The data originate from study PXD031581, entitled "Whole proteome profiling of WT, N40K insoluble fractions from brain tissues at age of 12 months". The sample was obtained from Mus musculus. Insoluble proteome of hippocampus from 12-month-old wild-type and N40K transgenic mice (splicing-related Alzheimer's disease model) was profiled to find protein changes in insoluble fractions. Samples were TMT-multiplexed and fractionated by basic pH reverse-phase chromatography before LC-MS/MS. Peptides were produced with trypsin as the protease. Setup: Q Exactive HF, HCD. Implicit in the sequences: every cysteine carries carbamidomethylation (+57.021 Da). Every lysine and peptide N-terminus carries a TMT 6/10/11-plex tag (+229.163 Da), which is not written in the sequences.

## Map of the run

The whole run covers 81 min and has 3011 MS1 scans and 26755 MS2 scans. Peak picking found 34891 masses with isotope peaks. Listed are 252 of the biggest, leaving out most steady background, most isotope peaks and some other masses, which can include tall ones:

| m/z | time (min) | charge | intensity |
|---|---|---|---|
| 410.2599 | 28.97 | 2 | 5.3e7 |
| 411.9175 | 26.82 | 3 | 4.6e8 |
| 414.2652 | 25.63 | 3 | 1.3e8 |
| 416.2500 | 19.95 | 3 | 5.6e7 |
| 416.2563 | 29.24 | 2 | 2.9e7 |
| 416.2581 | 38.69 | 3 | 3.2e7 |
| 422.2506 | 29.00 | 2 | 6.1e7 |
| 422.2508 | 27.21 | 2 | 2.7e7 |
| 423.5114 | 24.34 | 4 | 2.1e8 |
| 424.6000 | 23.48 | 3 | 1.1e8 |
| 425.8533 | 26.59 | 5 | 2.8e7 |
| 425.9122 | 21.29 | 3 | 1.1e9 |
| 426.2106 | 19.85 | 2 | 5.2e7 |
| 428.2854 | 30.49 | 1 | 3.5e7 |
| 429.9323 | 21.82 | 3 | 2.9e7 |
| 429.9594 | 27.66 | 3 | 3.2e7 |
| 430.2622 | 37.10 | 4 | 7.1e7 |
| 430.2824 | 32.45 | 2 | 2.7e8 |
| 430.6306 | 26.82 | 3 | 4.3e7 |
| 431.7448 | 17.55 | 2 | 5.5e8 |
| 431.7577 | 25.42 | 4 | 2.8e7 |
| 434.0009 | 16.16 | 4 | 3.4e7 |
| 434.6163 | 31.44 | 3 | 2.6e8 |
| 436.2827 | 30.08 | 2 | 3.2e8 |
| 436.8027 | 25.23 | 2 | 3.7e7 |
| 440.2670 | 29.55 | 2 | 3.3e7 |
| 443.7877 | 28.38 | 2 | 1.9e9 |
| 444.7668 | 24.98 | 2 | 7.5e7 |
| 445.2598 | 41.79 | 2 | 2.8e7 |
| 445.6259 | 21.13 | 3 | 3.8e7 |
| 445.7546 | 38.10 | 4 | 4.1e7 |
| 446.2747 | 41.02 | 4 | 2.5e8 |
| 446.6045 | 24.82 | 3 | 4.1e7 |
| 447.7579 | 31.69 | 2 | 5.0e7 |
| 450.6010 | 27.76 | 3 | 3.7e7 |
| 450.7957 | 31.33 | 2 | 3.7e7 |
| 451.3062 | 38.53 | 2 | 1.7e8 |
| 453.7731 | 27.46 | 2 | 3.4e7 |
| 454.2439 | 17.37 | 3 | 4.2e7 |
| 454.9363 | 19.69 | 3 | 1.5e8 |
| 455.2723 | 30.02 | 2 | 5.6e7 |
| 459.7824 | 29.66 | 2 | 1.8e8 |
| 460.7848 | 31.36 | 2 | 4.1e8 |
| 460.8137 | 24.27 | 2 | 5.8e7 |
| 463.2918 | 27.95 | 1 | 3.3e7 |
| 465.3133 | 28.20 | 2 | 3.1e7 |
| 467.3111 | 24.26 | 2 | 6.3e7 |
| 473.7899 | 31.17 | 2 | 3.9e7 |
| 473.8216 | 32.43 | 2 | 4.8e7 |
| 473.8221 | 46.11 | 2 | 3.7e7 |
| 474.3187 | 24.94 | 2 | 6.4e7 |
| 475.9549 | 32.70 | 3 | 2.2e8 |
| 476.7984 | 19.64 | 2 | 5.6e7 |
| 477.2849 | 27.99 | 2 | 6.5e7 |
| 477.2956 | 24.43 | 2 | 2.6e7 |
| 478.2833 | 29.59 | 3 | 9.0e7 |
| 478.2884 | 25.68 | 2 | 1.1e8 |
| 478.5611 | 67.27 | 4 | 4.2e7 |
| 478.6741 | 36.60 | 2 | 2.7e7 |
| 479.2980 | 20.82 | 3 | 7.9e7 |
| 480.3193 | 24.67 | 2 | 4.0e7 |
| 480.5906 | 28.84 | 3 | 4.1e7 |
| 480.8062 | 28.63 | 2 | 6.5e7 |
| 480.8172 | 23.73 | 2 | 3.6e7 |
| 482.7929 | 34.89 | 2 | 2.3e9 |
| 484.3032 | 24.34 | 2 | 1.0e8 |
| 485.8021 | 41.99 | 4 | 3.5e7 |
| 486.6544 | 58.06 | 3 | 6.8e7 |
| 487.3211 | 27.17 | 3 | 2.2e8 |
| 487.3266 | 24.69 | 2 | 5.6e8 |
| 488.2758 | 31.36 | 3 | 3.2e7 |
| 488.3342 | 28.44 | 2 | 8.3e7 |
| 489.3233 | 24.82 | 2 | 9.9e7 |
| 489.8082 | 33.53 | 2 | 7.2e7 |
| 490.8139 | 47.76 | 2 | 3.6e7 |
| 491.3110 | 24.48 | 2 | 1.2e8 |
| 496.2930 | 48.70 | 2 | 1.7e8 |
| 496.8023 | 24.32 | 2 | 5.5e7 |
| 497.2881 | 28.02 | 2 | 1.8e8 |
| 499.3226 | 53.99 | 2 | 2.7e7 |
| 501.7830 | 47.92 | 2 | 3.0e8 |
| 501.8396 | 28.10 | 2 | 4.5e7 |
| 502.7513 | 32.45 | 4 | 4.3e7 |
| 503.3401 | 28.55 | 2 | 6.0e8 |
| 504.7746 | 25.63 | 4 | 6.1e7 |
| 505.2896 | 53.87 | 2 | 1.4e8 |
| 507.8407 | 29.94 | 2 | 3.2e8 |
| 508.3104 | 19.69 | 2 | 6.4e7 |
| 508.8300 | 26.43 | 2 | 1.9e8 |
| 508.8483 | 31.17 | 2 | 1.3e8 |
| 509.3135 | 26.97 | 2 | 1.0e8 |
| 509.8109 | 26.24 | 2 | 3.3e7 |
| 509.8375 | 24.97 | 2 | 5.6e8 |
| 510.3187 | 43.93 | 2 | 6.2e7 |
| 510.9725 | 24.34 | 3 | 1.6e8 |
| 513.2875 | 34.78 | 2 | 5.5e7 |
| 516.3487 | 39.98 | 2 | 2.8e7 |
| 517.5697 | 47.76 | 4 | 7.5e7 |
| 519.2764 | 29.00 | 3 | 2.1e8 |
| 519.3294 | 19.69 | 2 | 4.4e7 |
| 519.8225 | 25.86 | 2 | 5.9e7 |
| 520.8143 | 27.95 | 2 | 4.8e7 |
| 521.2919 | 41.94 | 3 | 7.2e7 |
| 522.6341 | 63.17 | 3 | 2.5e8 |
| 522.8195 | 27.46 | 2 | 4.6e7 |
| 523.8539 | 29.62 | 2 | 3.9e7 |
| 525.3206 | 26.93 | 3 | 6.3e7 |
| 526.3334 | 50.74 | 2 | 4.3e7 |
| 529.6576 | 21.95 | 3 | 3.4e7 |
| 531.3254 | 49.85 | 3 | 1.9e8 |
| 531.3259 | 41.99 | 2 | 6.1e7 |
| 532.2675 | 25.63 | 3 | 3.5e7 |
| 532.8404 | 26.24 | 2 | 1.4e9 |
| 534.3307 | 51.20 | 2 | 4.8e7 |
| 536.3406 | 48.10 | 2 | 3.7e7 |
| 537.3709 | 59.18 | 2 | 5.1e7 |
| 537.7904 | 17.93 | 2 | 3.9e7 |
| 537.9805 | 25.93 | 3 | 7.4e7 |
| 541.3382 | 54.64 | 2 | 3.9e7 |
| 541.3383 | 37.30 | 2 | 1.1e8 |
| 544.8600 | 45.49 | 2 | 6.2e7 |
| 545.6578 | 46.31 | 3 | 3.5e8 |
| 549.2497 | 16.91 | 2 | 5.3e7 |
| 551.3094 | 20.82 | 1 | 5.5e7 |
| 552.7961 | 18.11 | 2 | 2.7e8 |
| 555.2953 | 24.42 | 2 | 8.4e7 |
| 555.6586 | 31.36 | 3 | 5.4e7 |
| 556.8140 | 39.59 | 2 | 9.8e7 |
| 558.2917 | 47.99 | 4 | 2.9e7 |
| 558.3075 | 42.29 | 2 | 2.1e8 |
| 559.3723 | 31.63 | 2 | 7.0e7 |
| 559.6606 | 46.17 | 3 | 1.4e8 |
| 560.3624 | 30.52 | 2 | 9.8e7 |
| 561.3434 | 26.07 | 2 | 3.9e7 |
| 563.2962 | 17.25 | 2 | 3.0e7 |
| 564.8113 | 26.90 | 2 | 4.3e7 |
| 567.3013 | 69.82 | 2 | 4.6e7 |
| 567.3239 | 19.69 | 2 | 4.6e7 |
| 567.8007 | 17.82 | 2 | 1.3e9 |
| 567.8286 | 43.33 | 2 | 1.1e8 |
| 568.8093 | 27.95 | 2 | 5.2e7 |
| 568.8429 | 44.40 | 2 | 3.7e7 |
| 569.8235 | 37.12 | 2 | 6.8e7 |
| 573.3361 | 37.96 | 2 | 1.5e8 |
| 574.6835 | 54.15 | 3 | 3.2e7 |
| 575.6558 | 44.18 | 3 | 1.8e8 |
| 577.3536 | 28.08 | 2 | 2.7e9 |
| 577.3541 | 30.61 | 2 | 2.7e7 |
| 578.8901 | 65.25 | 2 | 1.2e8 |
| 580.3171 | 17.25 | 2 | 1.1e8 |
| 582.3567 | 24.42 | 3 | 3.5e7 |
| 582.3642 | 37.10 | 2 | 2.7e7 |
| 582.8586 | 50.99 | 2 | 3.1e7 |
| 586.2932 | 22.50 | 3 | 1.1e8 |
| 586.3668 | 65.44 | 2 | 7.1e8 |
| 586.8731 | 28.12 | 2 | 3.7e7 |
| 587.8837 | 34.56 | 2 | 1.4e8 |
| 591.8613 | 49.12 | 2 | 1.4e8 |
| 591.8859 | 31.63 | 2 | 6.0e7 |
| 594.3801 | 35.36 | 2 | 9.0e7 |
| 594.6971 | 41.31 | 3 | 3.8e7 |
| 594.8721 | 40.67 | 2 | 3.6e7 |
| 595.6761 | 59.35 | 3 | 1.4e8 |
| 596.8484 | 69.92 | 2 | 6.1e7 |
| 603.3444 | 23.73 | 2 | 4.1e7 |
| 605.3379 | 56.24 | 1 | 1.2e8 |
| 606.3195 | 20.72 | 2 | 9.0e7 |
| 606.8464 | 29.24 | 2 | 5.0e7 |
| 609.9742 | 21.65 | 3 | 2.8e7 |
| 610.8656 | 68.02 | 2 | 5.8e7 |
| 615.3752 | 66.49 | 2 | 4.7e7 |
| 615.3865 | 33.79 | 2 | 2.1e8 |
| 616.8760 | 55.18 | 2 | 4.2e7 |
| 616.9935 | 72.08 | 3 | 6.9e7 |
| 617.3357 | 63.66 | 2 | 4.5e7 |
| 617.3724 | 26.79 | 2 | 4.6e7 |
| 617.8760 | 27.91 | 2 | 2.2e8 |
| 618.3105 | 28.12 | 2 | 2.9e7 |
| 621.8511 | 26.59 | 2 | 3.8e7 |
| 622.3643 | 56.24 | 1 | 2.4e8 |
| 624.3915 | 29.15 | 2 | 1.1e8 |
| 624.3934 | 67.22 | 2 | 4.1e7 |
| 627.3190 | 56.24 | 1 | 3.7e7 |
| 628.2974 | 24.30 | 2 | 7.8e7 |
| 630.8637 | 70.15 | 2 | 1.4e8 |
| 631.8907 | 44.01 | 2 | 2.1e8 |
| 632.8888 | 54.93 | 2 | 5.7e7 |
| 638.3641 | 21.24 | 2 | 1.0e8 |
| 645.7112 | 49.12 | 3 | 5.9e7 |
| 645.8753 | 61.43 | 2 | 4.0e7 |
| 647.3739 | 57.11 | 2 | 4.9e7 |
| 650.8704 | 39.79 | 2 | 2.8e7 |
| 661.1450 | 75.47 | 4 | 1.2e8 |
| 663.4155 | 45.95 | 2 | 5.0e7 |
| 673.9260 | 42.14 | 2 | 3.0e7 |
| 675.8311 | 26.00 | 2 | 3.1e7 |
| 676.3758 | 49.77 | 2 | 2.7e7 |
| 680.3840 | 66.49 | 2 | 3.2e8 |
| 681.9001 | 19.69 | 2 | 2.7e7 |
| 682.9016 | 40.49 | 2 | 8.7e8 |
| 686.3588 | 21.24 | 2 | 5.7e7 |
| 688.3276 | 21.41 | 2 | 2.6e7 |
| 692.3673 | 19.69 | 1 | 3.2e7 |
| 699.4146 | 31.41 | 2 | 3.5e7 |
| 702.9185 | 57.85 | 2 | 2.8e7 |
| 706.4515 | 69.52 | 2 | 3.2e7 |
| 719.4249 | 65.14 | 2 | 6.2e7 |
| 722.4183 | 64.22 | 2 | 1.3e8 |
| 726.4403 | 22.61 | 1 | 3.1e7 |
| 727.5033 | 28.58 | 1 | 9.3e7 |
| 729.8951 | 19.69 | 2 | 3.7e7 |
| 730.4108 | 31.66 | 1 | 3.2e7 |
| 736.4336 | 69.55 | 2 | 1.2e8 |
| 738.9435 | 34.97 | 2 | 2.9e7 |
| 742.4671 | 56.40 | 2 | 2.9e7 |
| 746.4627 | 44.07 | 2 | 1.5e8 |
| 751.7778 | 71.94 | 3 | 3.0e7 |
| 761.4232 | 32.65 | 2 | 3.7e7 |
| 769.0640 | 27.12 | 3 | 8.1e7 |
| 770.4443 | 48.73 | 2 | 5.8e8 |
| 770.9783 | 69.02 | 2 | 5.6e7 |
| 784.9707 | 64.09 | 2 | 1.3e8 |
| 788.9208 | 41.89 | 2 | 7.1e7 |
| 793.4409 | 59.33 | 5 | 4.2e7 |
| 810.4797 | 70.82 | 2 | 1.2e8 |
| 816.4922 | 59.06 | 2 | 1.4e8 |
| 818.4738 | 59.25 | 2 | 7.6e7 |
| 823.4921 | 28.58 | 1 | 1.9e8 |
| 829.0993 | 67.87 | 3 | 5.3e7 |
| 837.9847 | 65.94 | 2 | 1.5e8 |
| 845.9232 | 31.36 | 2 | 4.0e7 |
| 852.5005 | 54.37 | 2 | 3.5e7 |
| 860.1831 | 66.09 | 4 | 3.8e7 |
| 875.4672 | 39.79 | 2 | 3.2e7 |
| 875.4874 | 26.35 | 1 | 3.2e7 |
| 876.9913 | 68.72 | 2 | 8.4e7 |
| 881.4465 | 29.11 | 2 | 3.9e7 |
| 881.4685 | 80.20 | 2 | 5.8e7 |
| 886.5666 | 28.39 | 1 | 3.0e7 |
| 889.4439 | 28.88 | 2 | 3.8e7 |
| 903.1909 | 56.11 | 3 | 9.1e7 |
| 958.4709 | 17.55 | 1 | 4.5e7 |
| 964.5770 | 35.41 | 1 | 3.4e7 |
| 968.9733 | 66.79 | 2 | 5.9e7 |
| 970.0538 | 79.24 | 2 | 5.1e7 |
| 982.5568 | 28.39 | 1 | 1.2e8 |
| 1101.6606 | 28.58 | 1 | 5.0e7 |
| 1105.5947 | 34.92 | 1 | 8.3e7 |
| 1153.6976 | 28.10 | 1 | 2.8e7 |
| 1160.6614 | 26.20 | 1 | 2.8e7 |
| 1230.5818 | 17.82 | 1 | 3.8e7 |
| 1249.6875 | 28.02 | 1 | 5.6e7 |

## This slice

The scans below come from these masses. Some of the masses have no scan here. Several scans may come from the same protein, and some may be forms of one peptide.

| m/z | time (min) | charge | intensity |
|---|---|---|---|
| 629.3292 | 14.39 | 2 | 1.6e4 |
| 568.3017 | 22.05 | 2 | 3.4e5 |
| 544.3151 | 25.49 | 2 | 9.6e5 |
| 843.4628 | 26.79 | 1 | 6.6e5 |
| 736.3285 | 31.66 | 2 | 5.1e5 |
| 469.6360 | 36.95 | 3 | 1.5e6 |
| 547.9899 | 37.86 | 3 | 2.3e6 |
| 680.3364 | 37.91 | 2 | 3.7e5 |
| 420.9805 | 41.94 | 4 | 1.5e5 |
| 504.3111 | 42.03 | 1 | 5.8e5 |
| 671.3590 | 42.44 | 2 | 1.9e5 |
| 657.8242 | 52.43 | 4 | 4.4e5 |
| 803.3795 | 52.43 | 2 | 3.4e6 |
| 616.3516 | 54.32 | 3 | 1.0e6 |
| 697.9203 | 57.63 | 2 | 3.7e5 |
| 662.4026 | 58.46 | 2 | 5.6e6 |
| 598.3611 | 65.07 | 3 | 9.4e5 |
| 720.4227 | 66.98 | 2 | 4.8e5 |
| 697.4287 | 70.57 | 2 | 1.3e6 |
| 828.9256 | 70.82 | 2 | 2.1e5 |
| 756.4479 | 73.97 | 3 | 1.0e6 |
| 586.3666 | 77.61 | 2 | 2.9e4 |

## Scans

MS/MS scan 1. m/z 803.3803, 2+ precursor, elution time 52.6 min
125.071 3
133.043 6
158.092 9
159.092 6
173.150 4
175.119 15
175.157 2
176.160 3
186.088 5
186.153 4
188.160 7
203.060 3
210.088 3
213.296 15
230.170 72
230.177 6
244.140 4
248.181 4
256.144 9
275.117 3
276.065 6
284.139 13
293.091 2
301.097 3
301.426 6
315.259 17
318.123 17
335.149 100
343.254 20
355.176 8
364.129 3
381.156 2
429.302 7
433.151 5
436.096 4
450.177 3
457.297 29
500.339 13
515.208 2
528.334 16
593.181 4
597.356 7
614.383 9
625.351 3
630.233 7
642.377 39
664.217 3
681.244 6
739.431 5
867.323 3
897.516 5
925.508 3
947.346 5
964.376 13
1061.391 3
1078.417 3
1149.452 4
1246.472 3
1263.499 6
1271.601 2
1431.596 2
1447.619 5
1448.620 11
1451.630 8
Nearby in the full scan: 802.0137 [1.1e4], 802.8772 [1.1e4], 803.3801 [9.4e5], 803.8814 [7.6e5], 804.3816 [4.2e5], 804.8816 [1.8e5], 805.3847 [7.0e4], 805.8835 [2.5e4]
Top hit: LNANPWACDCR, 99%
Source protein: Reticulon-4 receptor-like 2 (Rtn4rl2, Q7M6Z0)
Peak identities: C(cam) immonium = 133.043, y1-NH3 = 158.092, W immonium = 159.092, y1 = 175.119, internal-NA = 186.088, whole tag = 230.170, internal-PW-CO = 256.144, internal-CD = 276.065, internal-PW = 284.139, a1 = 315.259, y2-NH3 = 318.123, y2 = 335.149, b1 = 343.254, internal-PWA = 355.176, a2 = 429.302, y3-NH3 = 433.151, internal-CDC = 436.096, y3 = 450.177, b2 = 457.297, a3 = 500.339, internal-PWAC = 515.208, b3 = 528.334, y4-NH3 = 593.181, a4 = 614.383, b4-NH3 = 625.351, internal-PWACD = 630.233, b4 = 642.377, y5-NH3 = 664.217, y5 = 681.244, b5 = 739.431, y6 = 867.323, a6 = 897.516, b6 = 925.508, y7-NH3 = 947.346, y7 = 964.376, y8-NH3 = 1061.391, y8 = 1078.417, y9 = 1149.452, y10-NH3 = 1246.472, y10 = 1263.499, b9 = 1271.601

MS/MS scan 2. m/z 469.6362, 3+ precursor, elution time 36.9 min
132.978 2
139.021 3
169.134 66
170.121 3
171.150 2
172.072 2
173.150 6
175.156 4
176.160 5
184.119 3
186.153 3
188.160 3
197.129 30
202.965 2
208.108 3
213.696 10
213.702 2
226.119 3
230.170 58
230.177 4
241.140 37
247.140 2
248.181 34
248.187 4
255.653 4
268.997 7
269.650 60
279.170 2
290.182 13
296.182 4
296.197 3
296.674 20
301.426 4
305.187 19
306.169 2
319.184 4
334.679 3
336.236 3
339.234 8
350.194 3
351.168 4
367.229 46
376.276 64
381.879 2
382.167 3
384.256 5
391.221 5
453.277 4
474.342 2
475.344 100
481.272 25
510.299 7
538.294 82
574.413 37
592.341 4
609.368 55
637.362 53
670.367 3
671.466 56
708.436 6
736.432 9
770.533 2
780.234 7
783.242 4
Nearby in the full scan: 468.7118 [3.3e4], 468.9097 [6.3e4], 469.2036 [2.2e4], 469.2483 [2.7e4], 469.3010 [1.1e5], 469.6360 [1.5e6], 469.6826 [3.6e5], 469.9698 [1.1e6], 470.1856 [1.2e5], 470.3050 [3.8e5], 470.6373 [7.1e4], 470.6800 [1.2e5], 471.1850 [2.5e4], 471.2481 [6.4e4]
Top hit: HNGVVPVVK, 99%
Source protein: Leucine--tRNA ligase, cytoplasmic (Lars1, Q8BMJ2)
Peak identities: internal-VP-CO = 169.134, internal-NG = 172.072, b1^2 = 184.119, internal-VP = 197.129, whole tag = 230.170, b2^2 = 241.140, b3^2 = 269.650, internal-VVP = 296.197, b4^2 = 319.184, y4^2 = 336.236, a1 = 339.234, b1 = 367.229, y1 = 376.276, a2 = 453.277, y2 = 475.344, b2 = 481.272, a3 = 510.299, b3 = 538.294, y3 = 574.413, a4 = 609.368, b4 = 637.362, y4 = 671.466, a5 = 708.436, b5 = 736.432, y5 = 770.533

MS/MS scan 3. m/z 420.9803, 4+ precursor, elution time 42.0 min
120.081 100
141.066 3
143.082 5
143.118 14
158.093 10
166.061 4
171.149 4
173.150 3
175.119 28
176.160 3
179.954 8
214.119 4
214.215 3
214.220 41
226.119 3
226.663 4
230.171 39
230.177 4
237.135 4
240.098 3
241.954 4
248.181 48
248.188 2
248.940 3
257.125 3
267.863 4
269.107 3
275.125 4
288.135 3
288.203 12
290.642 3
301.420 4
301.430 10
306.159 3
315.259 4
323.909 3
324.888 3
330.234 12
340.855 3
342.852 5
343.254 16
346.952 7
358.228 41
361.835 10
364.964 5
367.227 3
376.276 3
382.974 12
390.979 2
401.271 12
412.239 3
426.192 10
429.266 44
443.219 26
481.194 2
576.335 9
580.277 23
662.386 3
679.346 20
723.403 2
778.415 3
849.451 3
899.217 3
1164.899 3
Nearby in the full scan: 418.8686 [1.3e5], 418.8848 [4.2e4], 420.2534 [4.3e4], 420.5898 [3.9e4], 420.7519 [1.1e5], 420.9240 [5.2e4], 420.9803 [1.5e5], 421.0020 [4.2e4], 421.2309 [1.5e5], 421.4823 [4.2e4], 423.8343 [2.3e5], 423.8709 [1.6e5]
Top hit: QAFNAAAVVHHMR, 99%
Source protein: Calcium/calmodulin-dependent protein kinase type 1G (Camk1g, Q91VB2)
Peak identities: F immonium = 120.081, internal-AA = 143.082, y1-NH3 = 158.093, y1 = 175.119, internal-AAA = 214.119, whole tag = 230.171, internal-VH = 237.135, internal-NAA = 257.125, internal-HM = 269.107, internal-HH = 275.125, y4^2 = 290.642, y2 = 306.159, a1 = 330.234, b1 = 358.228, a2 = 401.271, b2-NH3 = 412.239, y3-NH3 = 426.192, b2 = 429.266, y3 = 443.219, b3 = 576.335, y4 = 580.277, y5 = 679.346, y6 = 778.415, y7 = 849.451

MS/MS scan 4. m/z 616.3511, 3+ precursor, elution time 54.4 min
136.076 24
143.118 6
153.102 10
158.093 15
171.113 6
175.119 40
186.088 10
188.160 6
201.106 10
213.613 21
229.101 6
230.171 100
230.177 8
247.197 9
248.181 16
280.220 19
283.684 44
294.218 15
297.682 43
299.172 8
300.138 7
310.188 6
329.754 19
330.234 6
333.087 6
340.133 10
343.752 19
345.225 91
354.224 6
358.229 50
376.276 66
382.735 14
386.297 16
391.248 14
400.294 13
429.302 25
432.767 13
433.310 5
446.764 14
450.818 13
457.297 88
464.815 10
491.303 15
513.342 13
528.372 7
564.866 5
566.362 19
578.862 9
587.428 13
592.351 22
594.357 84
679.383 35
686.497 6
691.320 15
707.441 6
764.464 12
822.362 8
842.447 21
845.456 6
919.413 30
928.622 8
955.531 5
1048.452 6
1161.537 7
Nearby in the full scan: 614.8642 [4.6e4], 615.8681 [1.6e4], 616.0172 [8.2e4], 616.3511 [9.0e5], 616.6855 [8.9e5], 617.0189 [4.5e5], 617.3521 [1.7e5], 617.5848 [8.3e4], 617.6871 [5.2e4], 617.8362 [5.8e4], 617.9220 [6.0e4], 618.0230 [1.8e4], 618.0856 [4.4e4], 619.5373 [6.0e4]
Top hit: KVIEPMACDGLR, 98%
Source protein: Plasma membrane calcium-transporting ATPase 2 (Atp2b2, Q9R0K7)
Peak identities: y1-NH3 = 158.093, y1 = 175.119, whole tag = 230.171, b1^2 = 294.218, internal-PMA = 300.138, internal-CDG = 333.087, b2^2 = 343.752, y3 = 345.225, b3^2 = 400.294, b4^2 = 464.815, b5^2 = 513.342, b6^2 = 578.862, b1 = 587.428, b2 = 686.497, y6 = 691.320, y7 = 822.362, y8 = 919.413, b4 = 928.622, y9 = 1048.452, y10 = 1161.537
Further peaks fit a co-eluting peptide: QVHIGQLYSTDK, charge 3, m/z 616.36; its peaks: y1 = 376.276, b2 = 457.297, y2 = 491.303, y3 = 592.351, b3 = 594.357, y4 = 679.383, b4 = 707.441, b5 = 764.464, y5 = 842.447, y6 = 955.531

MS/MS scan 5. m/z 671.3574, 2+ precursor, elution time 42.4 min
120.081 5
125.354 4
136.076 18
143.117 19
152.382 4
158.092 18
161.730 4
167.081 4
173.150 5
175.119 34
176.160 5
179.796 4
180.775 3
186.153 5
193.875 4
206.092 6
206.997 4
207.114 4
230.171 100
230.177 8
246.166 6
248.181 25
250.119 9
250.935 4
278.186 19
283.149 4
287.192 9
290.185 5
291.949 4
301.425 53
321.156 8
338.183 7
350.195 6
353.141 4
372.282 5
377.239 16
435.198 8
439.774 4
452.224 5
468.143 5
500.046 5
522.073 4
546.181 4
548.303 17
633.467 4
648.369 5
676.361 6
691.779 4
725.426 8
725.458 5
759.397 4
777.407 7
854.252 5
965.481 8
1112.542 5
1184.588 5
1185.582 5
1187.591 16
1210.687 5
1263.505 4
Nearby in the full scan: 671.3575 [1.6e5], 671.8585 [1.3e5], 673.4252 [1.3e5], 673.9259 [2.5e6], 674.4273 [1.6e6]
Top hit: FGNQTLNYR, 90%
Source protein: Chimaerin (Chn2, Q3V2R3)
Peak identities: F immonium = 120.081, Y immonium = 136.076, y1-NH3 = 158.092, y1 = 175.119, whole tag = 230.171, y2-NH3 = 321.156, y2 = 338.183, b1 = 377.239, y3-NH3 = 435.198, y3 = 452.224, b3 = 548.303, a4 = 648.369, b4 = 676.361, b5-H2O = 759.397, b5 = 777.407, y8 = 965.481

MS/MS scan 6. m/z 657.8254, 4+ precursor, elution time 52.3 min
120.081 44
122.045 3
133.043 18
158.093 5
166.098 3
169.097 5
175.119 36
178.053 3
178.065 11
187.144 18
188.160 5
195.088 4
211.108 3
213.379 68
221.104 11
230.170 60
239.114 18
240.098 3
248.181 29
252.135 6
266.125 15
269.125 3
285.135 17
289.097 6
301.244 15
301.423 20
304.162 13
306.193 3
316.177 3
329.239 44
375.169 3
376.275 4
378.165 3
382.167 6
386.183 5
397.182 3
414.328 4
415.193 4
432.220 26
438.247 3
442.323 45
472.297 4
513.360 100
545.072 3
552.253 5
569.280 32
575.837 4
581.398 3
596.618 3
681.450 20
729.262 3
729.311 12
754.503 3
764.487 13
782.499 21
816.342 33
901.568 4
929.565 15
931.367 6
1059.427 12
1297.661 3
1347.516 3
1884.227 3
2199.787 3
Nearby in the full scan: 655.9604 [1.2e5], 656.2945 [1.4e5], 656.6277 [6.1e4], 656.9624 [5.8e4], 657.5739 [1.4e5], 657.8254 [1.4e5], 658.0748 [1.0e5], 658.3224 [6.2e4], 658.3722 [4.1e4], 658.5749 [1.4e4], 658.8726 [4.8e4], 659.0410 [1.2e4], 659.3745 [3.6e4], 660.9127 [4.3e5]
Top hit: VIAPATFHTICQQDSCHQER selected as M+1, 99%
Source protein: von Willebrand factor (Vwf, Q8CIZ8)
Peak identities: F immonium = 120.081, C(cam) immonium = 133.043, y1-NH3 = 158.093, internal-AP = 169.097, y1 = 175.119, internal-HT-H2O = 221.104, whole tag = 230.170, internal-HT = 239.114, internal-HQ = 266.125, internal-FH = 285.135, internal-CQ = 289.097, a1 = 301.244, y2 = 304.162, b1 = 329.239, internal-TIC = 375.169, internal-TFH = 386.183, a2 = 414.328, y3-NH3 = 415.193, y3 = 432.220, b2 = 442.323, b3 = 513.360, y4-NH3 = 552.253, y4 = 569.280, b5 = 681.450, y5 = 729.311, a6 = 754.503, b6-H2O = 764.487, b6 = 782.499, y6 = 816.342, a7 = 901.568, b7 = 929.565, y7 = 931.367, y8 = 1059.427, y10 = 1347.516

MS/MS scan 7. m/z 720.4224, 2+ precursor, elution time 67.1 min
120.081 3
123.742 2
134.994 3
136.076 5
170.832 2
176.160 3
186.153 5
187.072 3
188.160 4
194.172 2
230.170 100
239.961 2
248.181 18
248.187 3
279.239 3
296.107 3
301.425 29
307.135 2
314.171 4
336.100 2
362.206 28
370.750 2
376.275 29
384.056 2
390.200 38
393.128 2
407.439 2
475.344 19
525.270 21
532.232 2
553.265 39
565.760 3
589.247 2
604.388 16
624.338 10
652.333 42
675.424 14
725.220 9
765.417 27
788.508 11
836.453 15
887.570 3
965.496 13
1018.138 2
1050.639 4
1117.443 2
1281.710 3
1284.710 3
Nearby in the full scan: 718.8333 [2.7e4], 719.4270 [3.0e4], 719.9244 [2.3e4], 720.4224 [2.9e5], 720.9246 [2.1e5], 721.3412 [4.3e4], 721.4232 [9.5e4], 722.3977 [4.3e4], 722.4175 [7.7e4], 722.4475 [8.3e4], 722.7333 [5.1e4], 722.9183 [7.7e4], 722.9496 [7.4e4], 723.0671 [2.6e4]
Top hit: CYVLAEVK, 99%
Source protein: Unconventional myosin-IXa (Myo9a, Q8C170)
Peak identities: Y immonium = 136.076, whole tag = 230.170, internal-LAE = 314.171, a1 = 362.206, y1 = 376.275, b1 = 390.200, y2 = 475.344, a2 = 525.270, b2 = 553.265, y3 = 604.388, a3 = 624.338, b3 = 652.333, y4 = 675.424, b4 = 765.417, y5 = 788.508, b5 = 836.453, y6 = 887.570, b6 = 965.496, y7 = 1050.639

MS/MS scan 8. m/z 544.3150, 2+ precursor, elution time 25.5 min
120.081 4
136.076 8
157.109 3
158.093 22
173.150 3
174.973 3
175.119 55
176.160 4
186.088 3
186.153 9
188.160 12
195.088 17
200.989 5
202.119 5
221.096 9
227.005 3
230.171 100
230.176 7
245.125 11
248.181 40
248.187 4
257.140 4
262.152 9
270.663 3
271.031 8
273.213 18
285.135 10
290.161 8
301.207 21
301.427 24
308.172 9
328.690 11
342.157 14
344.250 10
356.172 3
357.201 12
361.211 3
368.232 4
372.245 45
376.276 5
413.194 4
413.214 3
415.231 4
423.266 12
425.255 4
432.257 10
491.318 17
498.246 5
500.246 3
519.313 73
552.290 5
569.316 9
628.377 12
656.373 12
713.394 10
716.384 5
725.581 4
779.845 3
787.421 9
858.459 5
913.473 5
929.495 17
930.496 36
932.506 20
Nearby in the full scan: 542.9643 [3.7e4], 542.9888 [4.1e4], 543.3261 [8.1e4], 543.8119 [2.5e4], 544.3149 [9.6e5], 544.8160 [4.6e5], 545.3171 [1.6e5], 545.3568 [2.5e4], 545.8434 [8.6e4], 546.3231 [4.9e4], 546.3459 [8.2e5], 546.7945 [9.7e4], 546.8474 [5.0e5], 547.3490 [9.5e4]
Top hit: AAFHGLSR, 99%
Source protein: Reticulon-4 receptor-like 2 (Rtn4rl2, Q7M6Z0)
Peak identities: F immonium = 120.081, y1-H2O = 157.109, y1-NH3 = 158.093, y1 = 175.119, internal-HG = 195.088, whole tag = 230.171, y2-NH3 = 245.125, internal-FH-CO = 257.140, y2 = 262.152, a1 = 273.213, internal-FH = 285.135, b1 = 301.207, internal-HGL = 308.172, b4^2 = 328.690, internal-FHG = 342.157, a2 = 344.250, internal-AFH = 356.172, b5^2 = 357.201, b2 = 372.245, internal-AFHG = 413.194, y4-NH3 = 415.231, y4 = 432.257, a3 = 491.318, b3 = 519.313, y5-NH3 = 552.290, y5 = 569.316, a4 = 628.377, b4 = 656.373, b5 = 713.394, y6 = 716.384, y7 = 787.421

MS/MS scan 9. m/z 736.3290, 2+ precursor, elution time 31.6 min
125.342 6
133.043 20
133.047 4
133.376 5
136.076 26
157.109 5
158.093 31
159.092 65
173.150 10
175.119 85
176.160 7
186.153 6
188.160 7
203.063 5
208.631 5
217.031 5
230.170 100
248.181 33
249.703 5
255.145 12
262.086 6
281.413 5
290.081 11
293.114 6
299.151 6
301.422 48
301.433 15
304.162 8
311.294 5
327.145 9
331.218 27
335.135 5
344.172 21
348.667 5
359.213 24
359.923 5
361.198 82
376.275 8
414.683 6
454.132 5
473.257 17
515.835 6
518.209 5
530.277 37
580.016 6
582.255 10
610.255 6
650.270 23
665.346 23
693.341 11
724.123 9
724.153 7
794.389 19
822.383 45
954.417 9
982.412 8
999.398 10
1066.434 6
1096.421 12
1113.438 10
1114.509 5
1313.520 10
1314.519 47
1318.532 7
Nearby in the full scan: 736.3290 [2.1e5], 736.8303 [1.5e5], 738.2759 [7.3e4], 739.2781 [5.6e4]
Top hit: ENGYECEWR, 99%
Source protein: von Willebrand factor (Vwf, Q8CIZ8)
Peak identities: C(cam) immonium = 133.043, Y immonium = 136.076, y1-H2O = 157.109, y1-NH3 = 158.093, W immonium = 159.092, y1 = 175.119, whole tag = 230.170, internal-EC-CO = 262.086, internal-EC = 290.081, internal-YE = 293.114, a1 = 331.218, internal-NGY = 335.135, y2-NH3 = 344.172, b1 = 359.213, y2 = 361.198, b2 = 473.257, b3 = 530.277, y4 = 650.270, a4 = 665.346, b4 = 693.341, a5 = 794.389, b5 = 822.383, a6 = 954.417, b6 = 982.412, y7 = 999.398, y8-NH3 = 1096.421, y8 = 1113.438

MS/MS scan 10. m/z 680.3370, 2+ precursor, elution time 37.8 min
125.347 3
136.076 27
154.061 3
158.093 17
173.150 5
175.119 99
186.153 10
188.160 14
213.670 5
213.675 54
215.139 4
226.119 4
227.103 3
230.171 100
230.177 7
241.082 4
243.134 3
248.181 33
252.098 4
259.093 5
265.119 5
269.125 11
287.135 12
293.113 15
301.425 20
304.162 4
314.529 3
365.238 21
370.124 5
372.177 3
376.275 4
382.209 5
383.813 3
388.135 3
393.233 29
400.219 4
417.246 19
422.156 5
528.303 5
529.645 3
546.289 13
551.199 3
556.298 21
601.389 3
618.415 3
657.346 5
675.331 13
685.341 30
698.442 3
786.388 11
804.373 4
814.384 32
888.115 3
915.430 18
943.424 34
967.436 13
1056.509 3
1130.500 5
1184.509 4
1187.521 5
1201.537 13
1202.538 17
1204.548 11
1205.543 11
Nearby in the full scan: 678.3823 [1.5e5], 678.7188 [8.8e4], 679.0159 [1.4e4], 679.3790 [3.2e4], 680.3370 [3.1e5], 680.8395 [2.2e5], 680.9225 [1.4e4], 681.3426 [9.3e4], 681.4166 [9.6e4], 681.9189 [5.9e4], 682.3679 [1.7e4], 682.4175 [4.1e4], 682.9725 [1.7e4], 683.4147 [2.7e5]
Top hit: YYEEELER, 99%
Source protein: Oligophrenin-1 (Ophn1, Q99J31)
Peak identities: Y immonium = 136.076, y1-NH3 = 158.093, y1 = 175.119, internal-EL-CO = 215.139, whole tag = 230.171, internal-EE-H2O = 241.082, internal-EL = 243.134, internal-EE = 259.093, internal-YE-CO = 265.119, y2-NH3 = 287.135, internal-YE = 293.113, y2 = 304.162, a1 = 365.238, internal-EEE-H2O = 370.124, internal-EEL = 372.177, internal-EEE = 388.135, b1 = 393.233, y3-NH3 = 400.219, y3 = 417.246, internal-YEE = 422.156, a2 = 528.303, y4 = 546.289, internal-YEEE = 551.199, b2 = 556.298, a3 = 657.346, y5 = 675.331, b3 = 685.341, a4 = 786.388, y6 = 804.373, b4 = 814.384, a5 = 915.430, b5 = 943.424, y7 = 967.436, b6 = 1056.509

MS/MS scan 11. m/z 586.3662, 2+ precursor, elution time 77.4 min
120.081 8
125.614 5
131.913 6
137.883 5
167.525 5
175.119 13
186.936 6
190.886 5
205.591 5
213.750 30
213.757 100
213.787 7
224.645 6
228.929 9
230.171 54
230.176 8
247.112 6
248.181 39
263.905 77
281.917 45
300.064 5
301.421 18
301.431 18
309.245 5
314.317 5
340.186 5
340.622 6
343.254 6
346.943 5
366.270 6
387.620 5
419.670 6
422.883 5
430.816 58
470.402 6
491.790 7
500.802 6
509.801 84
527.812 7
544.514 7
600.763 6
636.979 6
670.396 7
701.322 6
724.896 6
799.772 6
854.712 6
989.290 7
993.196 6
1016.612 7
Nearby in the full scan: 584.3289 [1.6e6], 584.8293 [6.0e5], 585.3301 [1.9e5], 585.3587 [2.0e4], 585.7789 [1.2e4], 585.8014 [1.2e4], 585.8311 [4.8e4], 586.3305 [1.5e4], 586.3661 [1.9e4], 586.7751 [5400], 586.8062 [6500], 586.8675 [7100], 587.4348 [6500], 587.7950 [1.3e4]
Top hit: not identified

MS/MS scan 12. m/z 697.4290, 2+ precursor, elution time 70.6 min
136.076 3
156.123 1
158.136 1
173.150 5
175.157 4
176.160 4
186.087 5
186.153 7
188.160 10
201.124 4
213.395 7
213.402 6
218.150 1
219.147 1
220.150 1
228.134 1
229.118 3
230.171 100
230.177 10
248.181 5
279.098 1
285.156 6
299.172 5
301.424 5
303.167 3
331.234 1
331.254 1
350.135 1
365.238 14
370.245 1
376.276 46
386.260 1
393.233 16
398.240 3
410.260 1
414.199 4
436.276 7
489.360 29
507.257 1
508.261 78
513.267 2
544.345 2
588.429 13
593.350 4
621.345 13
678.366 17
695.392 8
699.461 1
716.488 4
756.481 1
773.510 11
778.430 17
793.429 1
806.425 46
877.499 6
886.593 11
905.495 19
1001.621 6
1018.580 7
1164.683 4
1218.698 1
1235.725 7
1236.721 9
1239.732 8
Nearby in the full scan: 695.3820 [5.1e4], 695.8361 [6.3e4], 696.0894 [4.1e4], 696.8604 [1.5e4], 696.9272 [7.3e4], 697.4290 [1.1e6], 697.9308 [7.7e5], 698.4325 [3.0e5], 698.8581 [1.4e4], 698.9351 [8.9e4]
Top hit: YDLGQVIK, 99%
Source protein: CaM kinase-like vesicle-associated protein (Camkv, Q3UHL1)
Peak identities: Y immonium = 136.076, internal-GQ = 186.087, internal-DL-CO = 201.124, internal-QV = 228.134, internal-DL = 229.118, whole tag = 230.171, internal-GQV = 285.156, internal-LGQ = 299.172, a1 = 365.238, y1 = 376.276, b1 = 393.233, internal-LGQV = 398.240, internal-DLGQ = 414.199, y2 = 489.360, b2 = 508.261, y3 = 588.429, a3 = 593.350, b3 = 621.345, b4 = 678.366, y4-NH3 = 699.461, y4 = 716.488, y5-NH3 = 756.481, y5 = 773.510, a5 = 778.430, b5 = 806.425, a6 = 877.499, y6 = 886.593, b6 = 905.495, y7 = 1001.621, b7 = 1018.580

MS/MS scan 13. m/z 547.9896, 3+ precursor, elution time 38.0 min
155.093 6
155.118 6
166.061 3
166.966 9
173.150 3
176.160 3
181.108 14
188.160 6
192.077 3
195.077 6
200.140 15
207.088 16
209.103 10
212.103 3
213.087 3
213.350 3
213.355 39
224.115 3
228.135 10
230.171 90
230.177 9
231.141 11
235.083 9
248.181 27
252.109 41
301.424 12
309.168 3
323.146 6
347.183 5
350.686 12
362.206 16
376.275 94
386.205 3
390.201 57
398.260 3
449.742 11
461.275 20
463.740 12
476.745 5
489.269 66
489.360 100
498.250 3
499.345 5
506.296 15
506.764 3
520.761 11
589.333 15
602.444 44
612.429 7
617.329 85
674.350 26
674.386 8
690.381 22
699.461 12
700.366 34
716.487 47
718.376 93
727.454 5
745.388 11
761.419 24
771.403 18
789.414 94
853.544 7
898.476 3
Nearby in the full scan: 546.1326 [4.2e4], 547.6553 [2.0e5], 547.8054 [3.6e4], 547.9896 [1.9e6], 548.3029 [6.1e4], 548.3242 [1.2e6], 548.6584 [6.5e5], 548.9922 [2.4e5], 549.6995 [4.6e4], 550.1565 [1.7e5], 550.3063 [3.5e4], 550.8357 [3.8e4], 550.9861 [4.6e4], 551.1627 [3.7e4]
Top hit: CVQTAHNILK, 99%
Source protein: Ubiquitin-associated and SH3 domain-containing protein B (Ubash3b, Q8BGG7)
Peak identities: internal-AH-CO = 181.108, internal-VQ-CO = 200.140, internal-AH = 209.103, internal-HN-CO = 224.115, internal-VQ = 228.135, whole tag = 230.171, internal-HN = 252.109, internal-AHN = 323.146, a1 = 362.206, y1 = 376.275, b1 = 390.201, a2 = 461.275, b6^2 = 463.740, b2 = 489.269, y2 = 489.360, b7^2 = 520.761, a3 = 589.333, y3 = 602.444, b3 = 617.329, a4 = 690.381, y4-NH3 = 699.461, b4-H2O = 700.366, y4 = 716.487, b4 = 718.376, a5 = 761.419, b5-H2O = 771.403, b5 = 789.414, y5 = 853.544

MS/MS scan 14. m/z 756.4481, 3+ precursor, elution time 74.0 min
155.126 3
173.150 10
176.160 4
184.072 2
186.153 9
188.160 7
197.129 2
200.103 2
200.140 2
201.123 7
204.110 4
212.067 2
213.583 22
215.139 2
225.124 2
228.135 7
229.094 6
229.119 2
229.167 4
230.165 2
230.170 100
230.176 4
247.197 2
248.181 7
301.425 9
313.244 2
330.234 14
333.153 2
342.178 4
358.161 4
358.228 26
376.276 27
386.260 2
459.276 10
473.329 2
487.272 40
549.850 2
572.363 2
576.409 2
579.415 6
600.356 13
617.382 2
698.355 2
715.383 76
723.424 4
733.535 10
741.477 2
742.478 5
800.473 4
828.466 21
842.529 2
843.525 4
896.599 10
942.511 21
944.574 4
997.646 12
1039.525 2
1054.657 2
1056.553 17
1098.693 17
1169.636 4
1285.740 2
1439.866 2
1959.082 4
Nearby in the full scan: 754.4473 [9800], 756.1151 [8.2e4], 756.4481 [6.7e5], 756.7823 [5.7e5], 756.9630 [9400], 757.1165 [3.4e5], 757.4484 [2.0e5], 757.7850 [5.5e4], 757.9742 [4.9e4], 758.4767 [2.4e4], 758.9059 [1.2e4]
Top hit: QELDINNITTYKK, 99%
Source protein: Calbindin (Calb1, P12658)
Peak identities: internal-IT-H2O = 197.129, internal-IN-CO = 200.140, internal-LD-CO = 201.123, internal-IT = 215.139, internal-IN = 228.135, internal-NN = 229.094, internal-LD = 229.119, whole tag = 230.170, a1 = 330.234, internal-INN = 342.178, internal-ELD = 358.161, b1 = 358.228, y1 = 376.276, a2 = 459.276, b2 = 487.272, y5^2 = 549.850, a3 = 572.363, b3 = 600.356, b4-NH3 = 698.355, b4 = 715.383, internal-TTYK = 723.424, y2 = 733.535, a5 = 800.473, b5 = 828.466, y3 = 896.599, b6 = 942.511, y4 = 997.646, b7-NH3 = 1039.525, b7 = 1056.553, y5 = 1098.693, b8 = 1169.636, y8 = 1439.866

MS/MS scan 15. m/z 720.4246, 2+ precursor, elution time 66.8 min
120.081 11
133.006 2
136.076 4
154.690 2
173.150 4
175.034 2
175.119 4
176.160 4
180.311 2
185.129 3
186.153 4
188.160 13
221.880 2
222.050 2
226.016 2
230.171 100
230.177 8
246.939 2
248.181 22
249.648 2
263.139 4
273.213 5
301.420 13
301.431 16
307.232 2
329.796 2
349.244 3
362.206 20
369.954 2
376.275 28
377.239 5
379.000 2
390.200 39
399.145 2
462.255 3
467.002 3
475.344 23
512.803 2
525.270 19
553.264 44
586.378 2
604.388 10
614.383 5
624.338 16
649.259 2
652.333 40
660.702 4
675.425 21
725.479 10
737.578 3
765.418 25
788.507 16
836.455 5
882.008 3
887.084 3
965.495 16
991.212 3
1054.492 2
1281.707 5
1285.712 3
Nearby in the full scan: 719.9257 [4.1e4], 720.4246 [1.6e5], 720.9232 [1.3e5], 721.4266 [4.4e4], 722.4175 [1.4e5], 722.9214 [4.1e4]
Same precursor as scan 7 and at about the same time. Recurring here: scan 7's b4, b5, b6, y1, y2, y3, y4 and y5.
Top hit: CYVLAEVK, 99%
Source protein: Unconventional myosin-IXa (Myo9a, Q8C170)
Peak identities: Y immonium = 136.076, internal-LA = 185.129, whole tag = 230.171, internal-YV = 263.139, a1 = 362.206, y1 = 376.275, b1 = 390.200, y2 = 475.344, a2 = 525.270, b2 = 553.264, y3-H2O = 586.378, y3 = 604.388, a3 = 624.338, b3 = 652.333, y4 = 675.425, b4 = 765.418, y5 = 788.507, b5 = 836.455, b6 = 965.495

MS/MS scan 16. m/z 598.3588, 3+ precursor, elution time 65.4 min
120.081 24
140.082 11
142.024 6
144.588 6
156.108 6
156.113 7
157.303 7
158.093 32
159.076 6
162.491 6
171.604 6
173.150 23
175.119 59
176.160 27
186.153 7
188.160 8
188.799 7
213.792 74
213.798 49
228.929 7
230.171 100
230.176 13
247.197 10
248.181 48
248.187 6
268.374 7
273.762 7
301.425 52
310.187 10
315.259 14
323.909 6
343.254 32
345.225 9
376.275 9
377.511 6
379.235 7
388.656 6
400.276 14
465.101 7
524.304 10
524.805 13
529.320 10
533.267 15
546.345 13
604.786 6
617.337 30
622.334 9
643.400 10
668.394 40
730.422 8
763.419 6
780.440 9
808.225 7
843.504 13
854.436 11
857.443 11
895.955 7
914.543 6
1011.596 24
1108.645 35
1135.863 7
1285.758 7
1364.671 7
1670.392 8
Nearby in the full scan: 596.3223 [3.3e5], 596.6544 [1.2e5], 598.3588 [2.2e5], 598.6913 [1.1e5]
Top hit: LGERPPALLGSQGLR, 99%
Source protein: Neurexin-2 (Nrxn2, E9Q7X7)
Peak identities: y1-NH3 = 158.093, y1 = 175.119, whole tag = 230.171, a1 = 315.259, b1 = 343.254, y3 = 345.225, internal-PPAL = 379.235, b2 = 400.276, b3 = 529.320, y6 = 617.337, b4-NH3 = 668.394, y7 = 730.422, y8 = 843.504, y9 = 914.543, y10 = 1011.596, y11 = 1108.645

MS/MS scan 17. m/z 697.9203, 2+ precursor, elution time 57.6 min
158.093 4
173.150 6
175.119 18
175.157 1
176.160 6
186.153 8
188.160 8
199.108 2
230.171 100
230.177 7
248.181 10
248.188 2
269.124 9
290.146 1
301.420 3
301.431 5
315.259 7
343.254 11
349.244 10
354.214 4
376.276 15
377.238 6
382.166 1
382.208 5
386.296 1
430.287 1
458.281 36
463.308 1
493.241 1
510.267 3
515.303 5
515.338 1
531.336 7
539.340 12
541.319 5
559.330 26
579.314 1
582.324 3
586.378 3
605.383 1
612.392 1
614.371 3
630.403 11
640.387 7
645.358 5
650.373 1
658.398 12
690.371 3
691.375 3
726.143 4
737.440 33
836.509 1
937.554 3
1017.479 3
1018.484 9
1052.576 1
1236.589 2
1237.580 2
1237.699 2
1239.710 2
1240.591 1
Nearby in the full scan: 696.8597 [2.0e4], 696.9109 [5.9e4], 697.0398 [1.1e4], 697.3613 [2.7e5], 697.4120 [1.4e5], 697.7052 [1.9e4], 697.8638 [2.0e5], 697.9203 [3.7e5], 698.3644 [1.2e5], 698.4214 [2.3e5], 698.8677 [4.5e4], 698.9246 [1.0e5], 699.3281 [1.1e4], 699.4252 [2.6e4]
Top hit: LDTVPTYK, 99%
Source protein: Stabilizer of axonemal microtubules 2 (Saxo2, Q8BQB6)
Peak identities: whole tag = 230.171, a1 = 315.259, b1 = 343.254, y1 = 376.276, a2 = 430.287, b2 = 458.281, a3 = 531.336, y2 = 539.340, b3-H2O = 541.319, b3 = 559.330, a4 = 630.403, y3 = 640.387, b4 = 658.398, y4 = 737.440, y5 = 836.509, y6 = 937.554, y7 = 1052.576

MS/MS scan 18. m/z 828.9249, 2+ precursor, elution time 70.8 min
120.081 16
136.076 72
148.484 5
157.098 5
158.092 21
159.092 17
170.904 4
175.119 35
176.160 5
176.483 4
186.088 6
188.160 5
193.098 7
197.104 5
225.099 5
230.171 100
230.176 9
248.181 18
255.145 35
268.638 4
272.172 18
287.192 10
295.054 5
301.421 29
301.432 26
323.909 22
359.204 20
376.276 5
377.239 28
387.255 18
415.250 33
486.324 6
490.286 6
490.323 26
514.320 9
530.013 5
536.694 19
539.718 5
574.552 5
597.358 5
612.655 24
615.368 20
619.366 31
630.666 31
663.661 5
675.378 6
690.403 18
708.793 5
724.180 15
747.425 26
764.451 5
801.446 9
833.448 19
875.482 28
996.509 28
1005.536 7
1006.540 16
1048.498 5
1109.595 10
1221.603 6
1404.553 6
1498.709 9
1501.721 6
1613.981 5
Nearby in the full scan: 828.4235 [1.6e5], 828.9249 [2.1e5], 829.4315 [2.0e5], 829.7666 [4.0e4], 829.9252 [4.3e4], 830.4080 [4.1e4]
Top hit: GQVTWFGYESPR selected as M+1, 99%
Source protein: RUN domain-containing protein 3B (Rundc3b, Q6PDC0)
Peak identities: F immonium = 120.081, Y immonium = 136.076, y1-NH3 = 158.092, W immonium = 159.092, y1 = 175.119, whole tag = 230.171, y2-NH3 = 255.145, y2 = 272.172, b1 = 287.192, y3 = 359.204, a2 = 387.255, b2 = 415.250, a3 = 486.324, b3 = 514.320, b4-H2O = 597.358, b4 = 615.368, b5 = 801.446, b7 = 1005.536, b7 M+1 = 1006.540

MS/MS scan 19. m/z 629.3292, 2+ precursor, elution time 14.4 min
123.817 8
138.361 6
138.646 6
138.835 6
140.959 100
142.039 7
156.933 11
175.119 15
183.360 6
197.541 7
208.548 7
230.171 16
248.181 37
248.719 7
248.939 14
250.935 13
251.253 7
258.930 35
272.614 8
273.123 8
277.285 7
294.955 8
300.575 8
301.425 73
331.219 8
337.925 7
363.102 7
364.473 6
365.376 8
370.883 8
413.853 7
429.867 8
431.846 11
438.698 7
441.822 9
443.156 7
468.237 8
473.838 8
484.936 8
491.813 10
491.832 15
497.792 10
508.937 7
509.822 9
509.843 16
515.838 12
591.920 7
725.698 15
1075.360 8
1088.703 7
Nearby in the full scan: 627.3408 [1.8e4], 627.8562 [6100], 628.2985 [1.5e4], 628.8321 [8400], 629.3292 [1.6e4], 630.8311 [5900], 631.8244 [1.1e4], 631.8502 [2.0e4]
Top hit: not identified

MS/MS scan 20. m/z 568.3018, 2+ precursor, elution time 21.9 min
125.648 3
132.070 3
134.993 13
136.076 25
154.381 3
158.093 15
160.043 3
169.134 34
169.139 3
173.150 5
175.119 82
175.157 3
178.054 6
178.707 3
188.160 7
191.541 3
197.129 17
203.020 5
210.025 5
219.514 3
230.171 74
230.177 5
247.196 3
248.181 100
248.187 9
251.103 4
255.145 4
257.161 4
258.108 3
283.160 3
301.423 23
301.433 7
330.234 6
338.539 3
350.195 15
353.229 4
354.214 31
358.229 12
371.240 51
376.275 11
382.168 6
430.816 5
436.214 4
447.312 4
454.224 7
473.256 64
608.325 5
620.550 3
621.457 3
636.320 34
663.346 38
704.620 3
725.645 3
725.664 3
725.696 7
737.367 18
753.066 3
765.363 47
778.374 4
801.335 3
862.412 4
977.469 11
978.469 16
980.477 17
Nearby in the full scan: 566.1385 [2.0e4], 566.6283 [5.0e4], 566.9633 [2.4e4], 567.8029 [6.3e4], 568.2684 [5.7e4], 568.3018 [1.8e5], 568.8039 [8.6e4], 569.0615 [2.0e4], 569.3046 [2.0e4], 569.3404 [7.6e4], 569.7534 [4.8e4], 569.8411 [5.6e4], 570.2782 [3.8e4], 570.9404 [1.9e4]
Top hit: QDYEPVR, 99%
Source protein: Plasma membrane calcium-transporting ATPase 2 (Atp2b2, Q9R0K7)
Peak identities: Y immonium = 136.076, y1-NH3 = 158.093, internal-PV-CO = 169.134, y1 = 175.119, internal-PV = 197.129, whole tag = 230.171, y2-NH3 = 257.161, a1 = 330.234, y3-H2O = 353.229, y3-NH3 = 354.214, b1 = 358.229, y3 = 371.240, b2 = 473.256, a3 = 608.325, b3 = 636.320, y5 = 663.346, a4 = 737.367, b4 = 765.363, y6 = 778.374, b5 = 862.412

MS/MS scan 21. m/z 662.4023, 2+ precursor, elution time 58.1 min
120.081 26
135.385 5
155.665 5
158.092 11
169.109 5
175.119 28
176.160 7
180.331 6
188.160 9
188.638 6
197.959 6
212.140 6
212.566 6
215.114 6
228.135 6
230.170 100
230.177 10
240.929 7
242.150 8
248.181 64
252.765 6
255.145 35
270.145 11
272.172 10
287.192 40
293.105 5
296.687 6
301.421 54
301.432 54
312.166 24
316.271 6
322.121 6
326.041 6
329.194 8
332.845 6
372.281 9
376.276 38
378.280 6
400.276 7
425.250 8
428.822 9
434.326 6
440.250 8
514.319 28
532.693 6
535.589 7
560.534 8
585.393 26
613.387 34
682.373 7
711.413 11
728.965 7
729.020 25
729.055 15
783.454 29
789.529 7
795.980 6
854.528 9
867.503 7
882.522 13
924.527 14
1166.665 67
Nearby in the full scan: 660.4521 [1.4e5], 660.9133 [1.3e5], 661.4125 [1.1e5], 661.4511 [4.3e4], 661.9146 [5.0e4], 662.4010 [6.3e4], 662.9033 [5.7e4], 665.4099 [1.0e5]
Top hit: GIGGVP[Oxidation]GVLGPR, 75%; something unlisted, 25%
Source protein: Collagen alpha-1(VIII) chain (Col8a1, Q00780), if the peptide is right
Peak identities: y1-NH3 = 158.092, y1 = 175.119, internal-IGG = 228.135, whole tag = 230.170, y2-NH3 = 255.145, internal-GVP[Oxidation] = 270.145, y2 = 272.172, b1 = 287.192, y3-NH3 = 312.166, y3 = 329.194, a2 = 372.281, b2 = 400.276, y4-NH3 = 425.250, internal-P[Oxidation]GVLG = 440.250, b4 = 514.319, a5 = 585.393, b5 = 613.387, y7 = 711.413, b7 = 783.454, a8 = 854.528, y9 = 867.503, b8 = 882.522, y10 = 924.527

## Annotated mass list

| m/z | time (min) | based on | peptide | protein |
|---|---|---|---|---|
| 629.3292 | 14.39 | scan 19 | no label | - |
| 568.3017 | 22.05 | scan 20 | QDYEPVR | Atp2b2 |
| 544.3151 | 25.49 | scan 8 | AAFHGLSR | Rtn4rl2 |
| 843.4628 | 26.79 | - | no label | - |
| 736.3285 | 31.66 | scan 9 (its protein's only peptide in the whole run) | ENGYECEWR | Vwf (rests on one peptide) |
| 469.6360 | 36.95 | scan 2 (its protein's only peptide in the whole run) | HNGVVPVVK | Lars1 (rests on one peptide) |
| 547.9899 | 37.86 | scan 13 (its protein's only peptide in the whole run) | CVQTAHNILK | Ubash3b (rests on one peptide) |
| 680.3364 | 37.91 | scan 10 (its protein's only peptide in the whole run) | YYEEELER | Ophn1 (rests on one peptide) |
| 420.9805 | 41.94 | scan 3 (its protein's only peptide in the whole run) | QAFNAAAVVHHMR | Camk1g (rests on one peptide) |
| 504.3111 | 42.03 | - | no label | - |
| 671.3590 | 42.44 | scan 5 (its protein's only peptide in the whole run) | FGNQTLNYR | Chn2 (rests on one peptide) |
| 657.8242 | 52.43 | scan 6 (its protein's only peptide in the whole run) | VIAPATFHTICQQDSCHQER selected as M+1 | Vwf (rests on one peptide) |
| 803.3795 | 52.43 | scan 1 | LNANPWACDCR | Rtn4rl2 |
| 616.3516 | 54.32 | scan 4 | KVIEPMACDGLR | Atp2b2 |
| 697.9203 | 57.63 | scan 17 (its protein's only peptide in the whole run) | LDTVPTYK | Saxo2 (rests on one peptide) |
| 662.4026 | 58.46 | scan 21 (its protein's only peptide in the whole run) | GIGGVP[Oxidation]GVLGPR (uncertain) | Col8a1, if the peptide is right (rests on one peptide) |
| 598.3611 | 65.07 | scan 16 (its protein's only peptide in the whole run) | LGERPPALLGSQGLR | Nrxn2 (rests on one peptide) |
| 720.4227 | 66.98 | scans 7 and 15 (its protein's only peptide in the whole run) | CYVLAEVK | Myo9a (rests on one peptide) |
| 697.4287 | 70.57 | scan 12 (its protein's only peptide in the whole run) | YDLGQVIK | Camkv (rests on one peptide) |
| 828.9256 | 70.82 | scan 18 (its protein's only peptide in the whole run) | GQVTWFGYESPR selected as M+1 | Rundc3b (rests on one peptide) |
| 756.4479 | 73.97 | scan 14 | QELDINNITTYKK | Calb1 |
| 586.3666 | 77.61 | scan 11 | no label | - |

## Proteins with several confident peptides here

- Scans 1 and 8: 2 peptides of Reticulon-4 receptor-like 2 (Rtn4rl2, Q7M6Z0). These scans cover residues 221-228 and 258-268 of its 420 residues.
- Scans 4 and 20: 2 peptides of Plasma membrane calcium-transporting ATPase 2 (Atp2b2, Q9R0K7). These scans cover residues 537-543 and 614-625 of its 1198 residues.
- Scans 6 and 9: 2 peptides of von Willebrand factor (Vwf, Q8CIZ8). These scans cover residues 1137-1145 and 2153-2172 of its 2813 residues.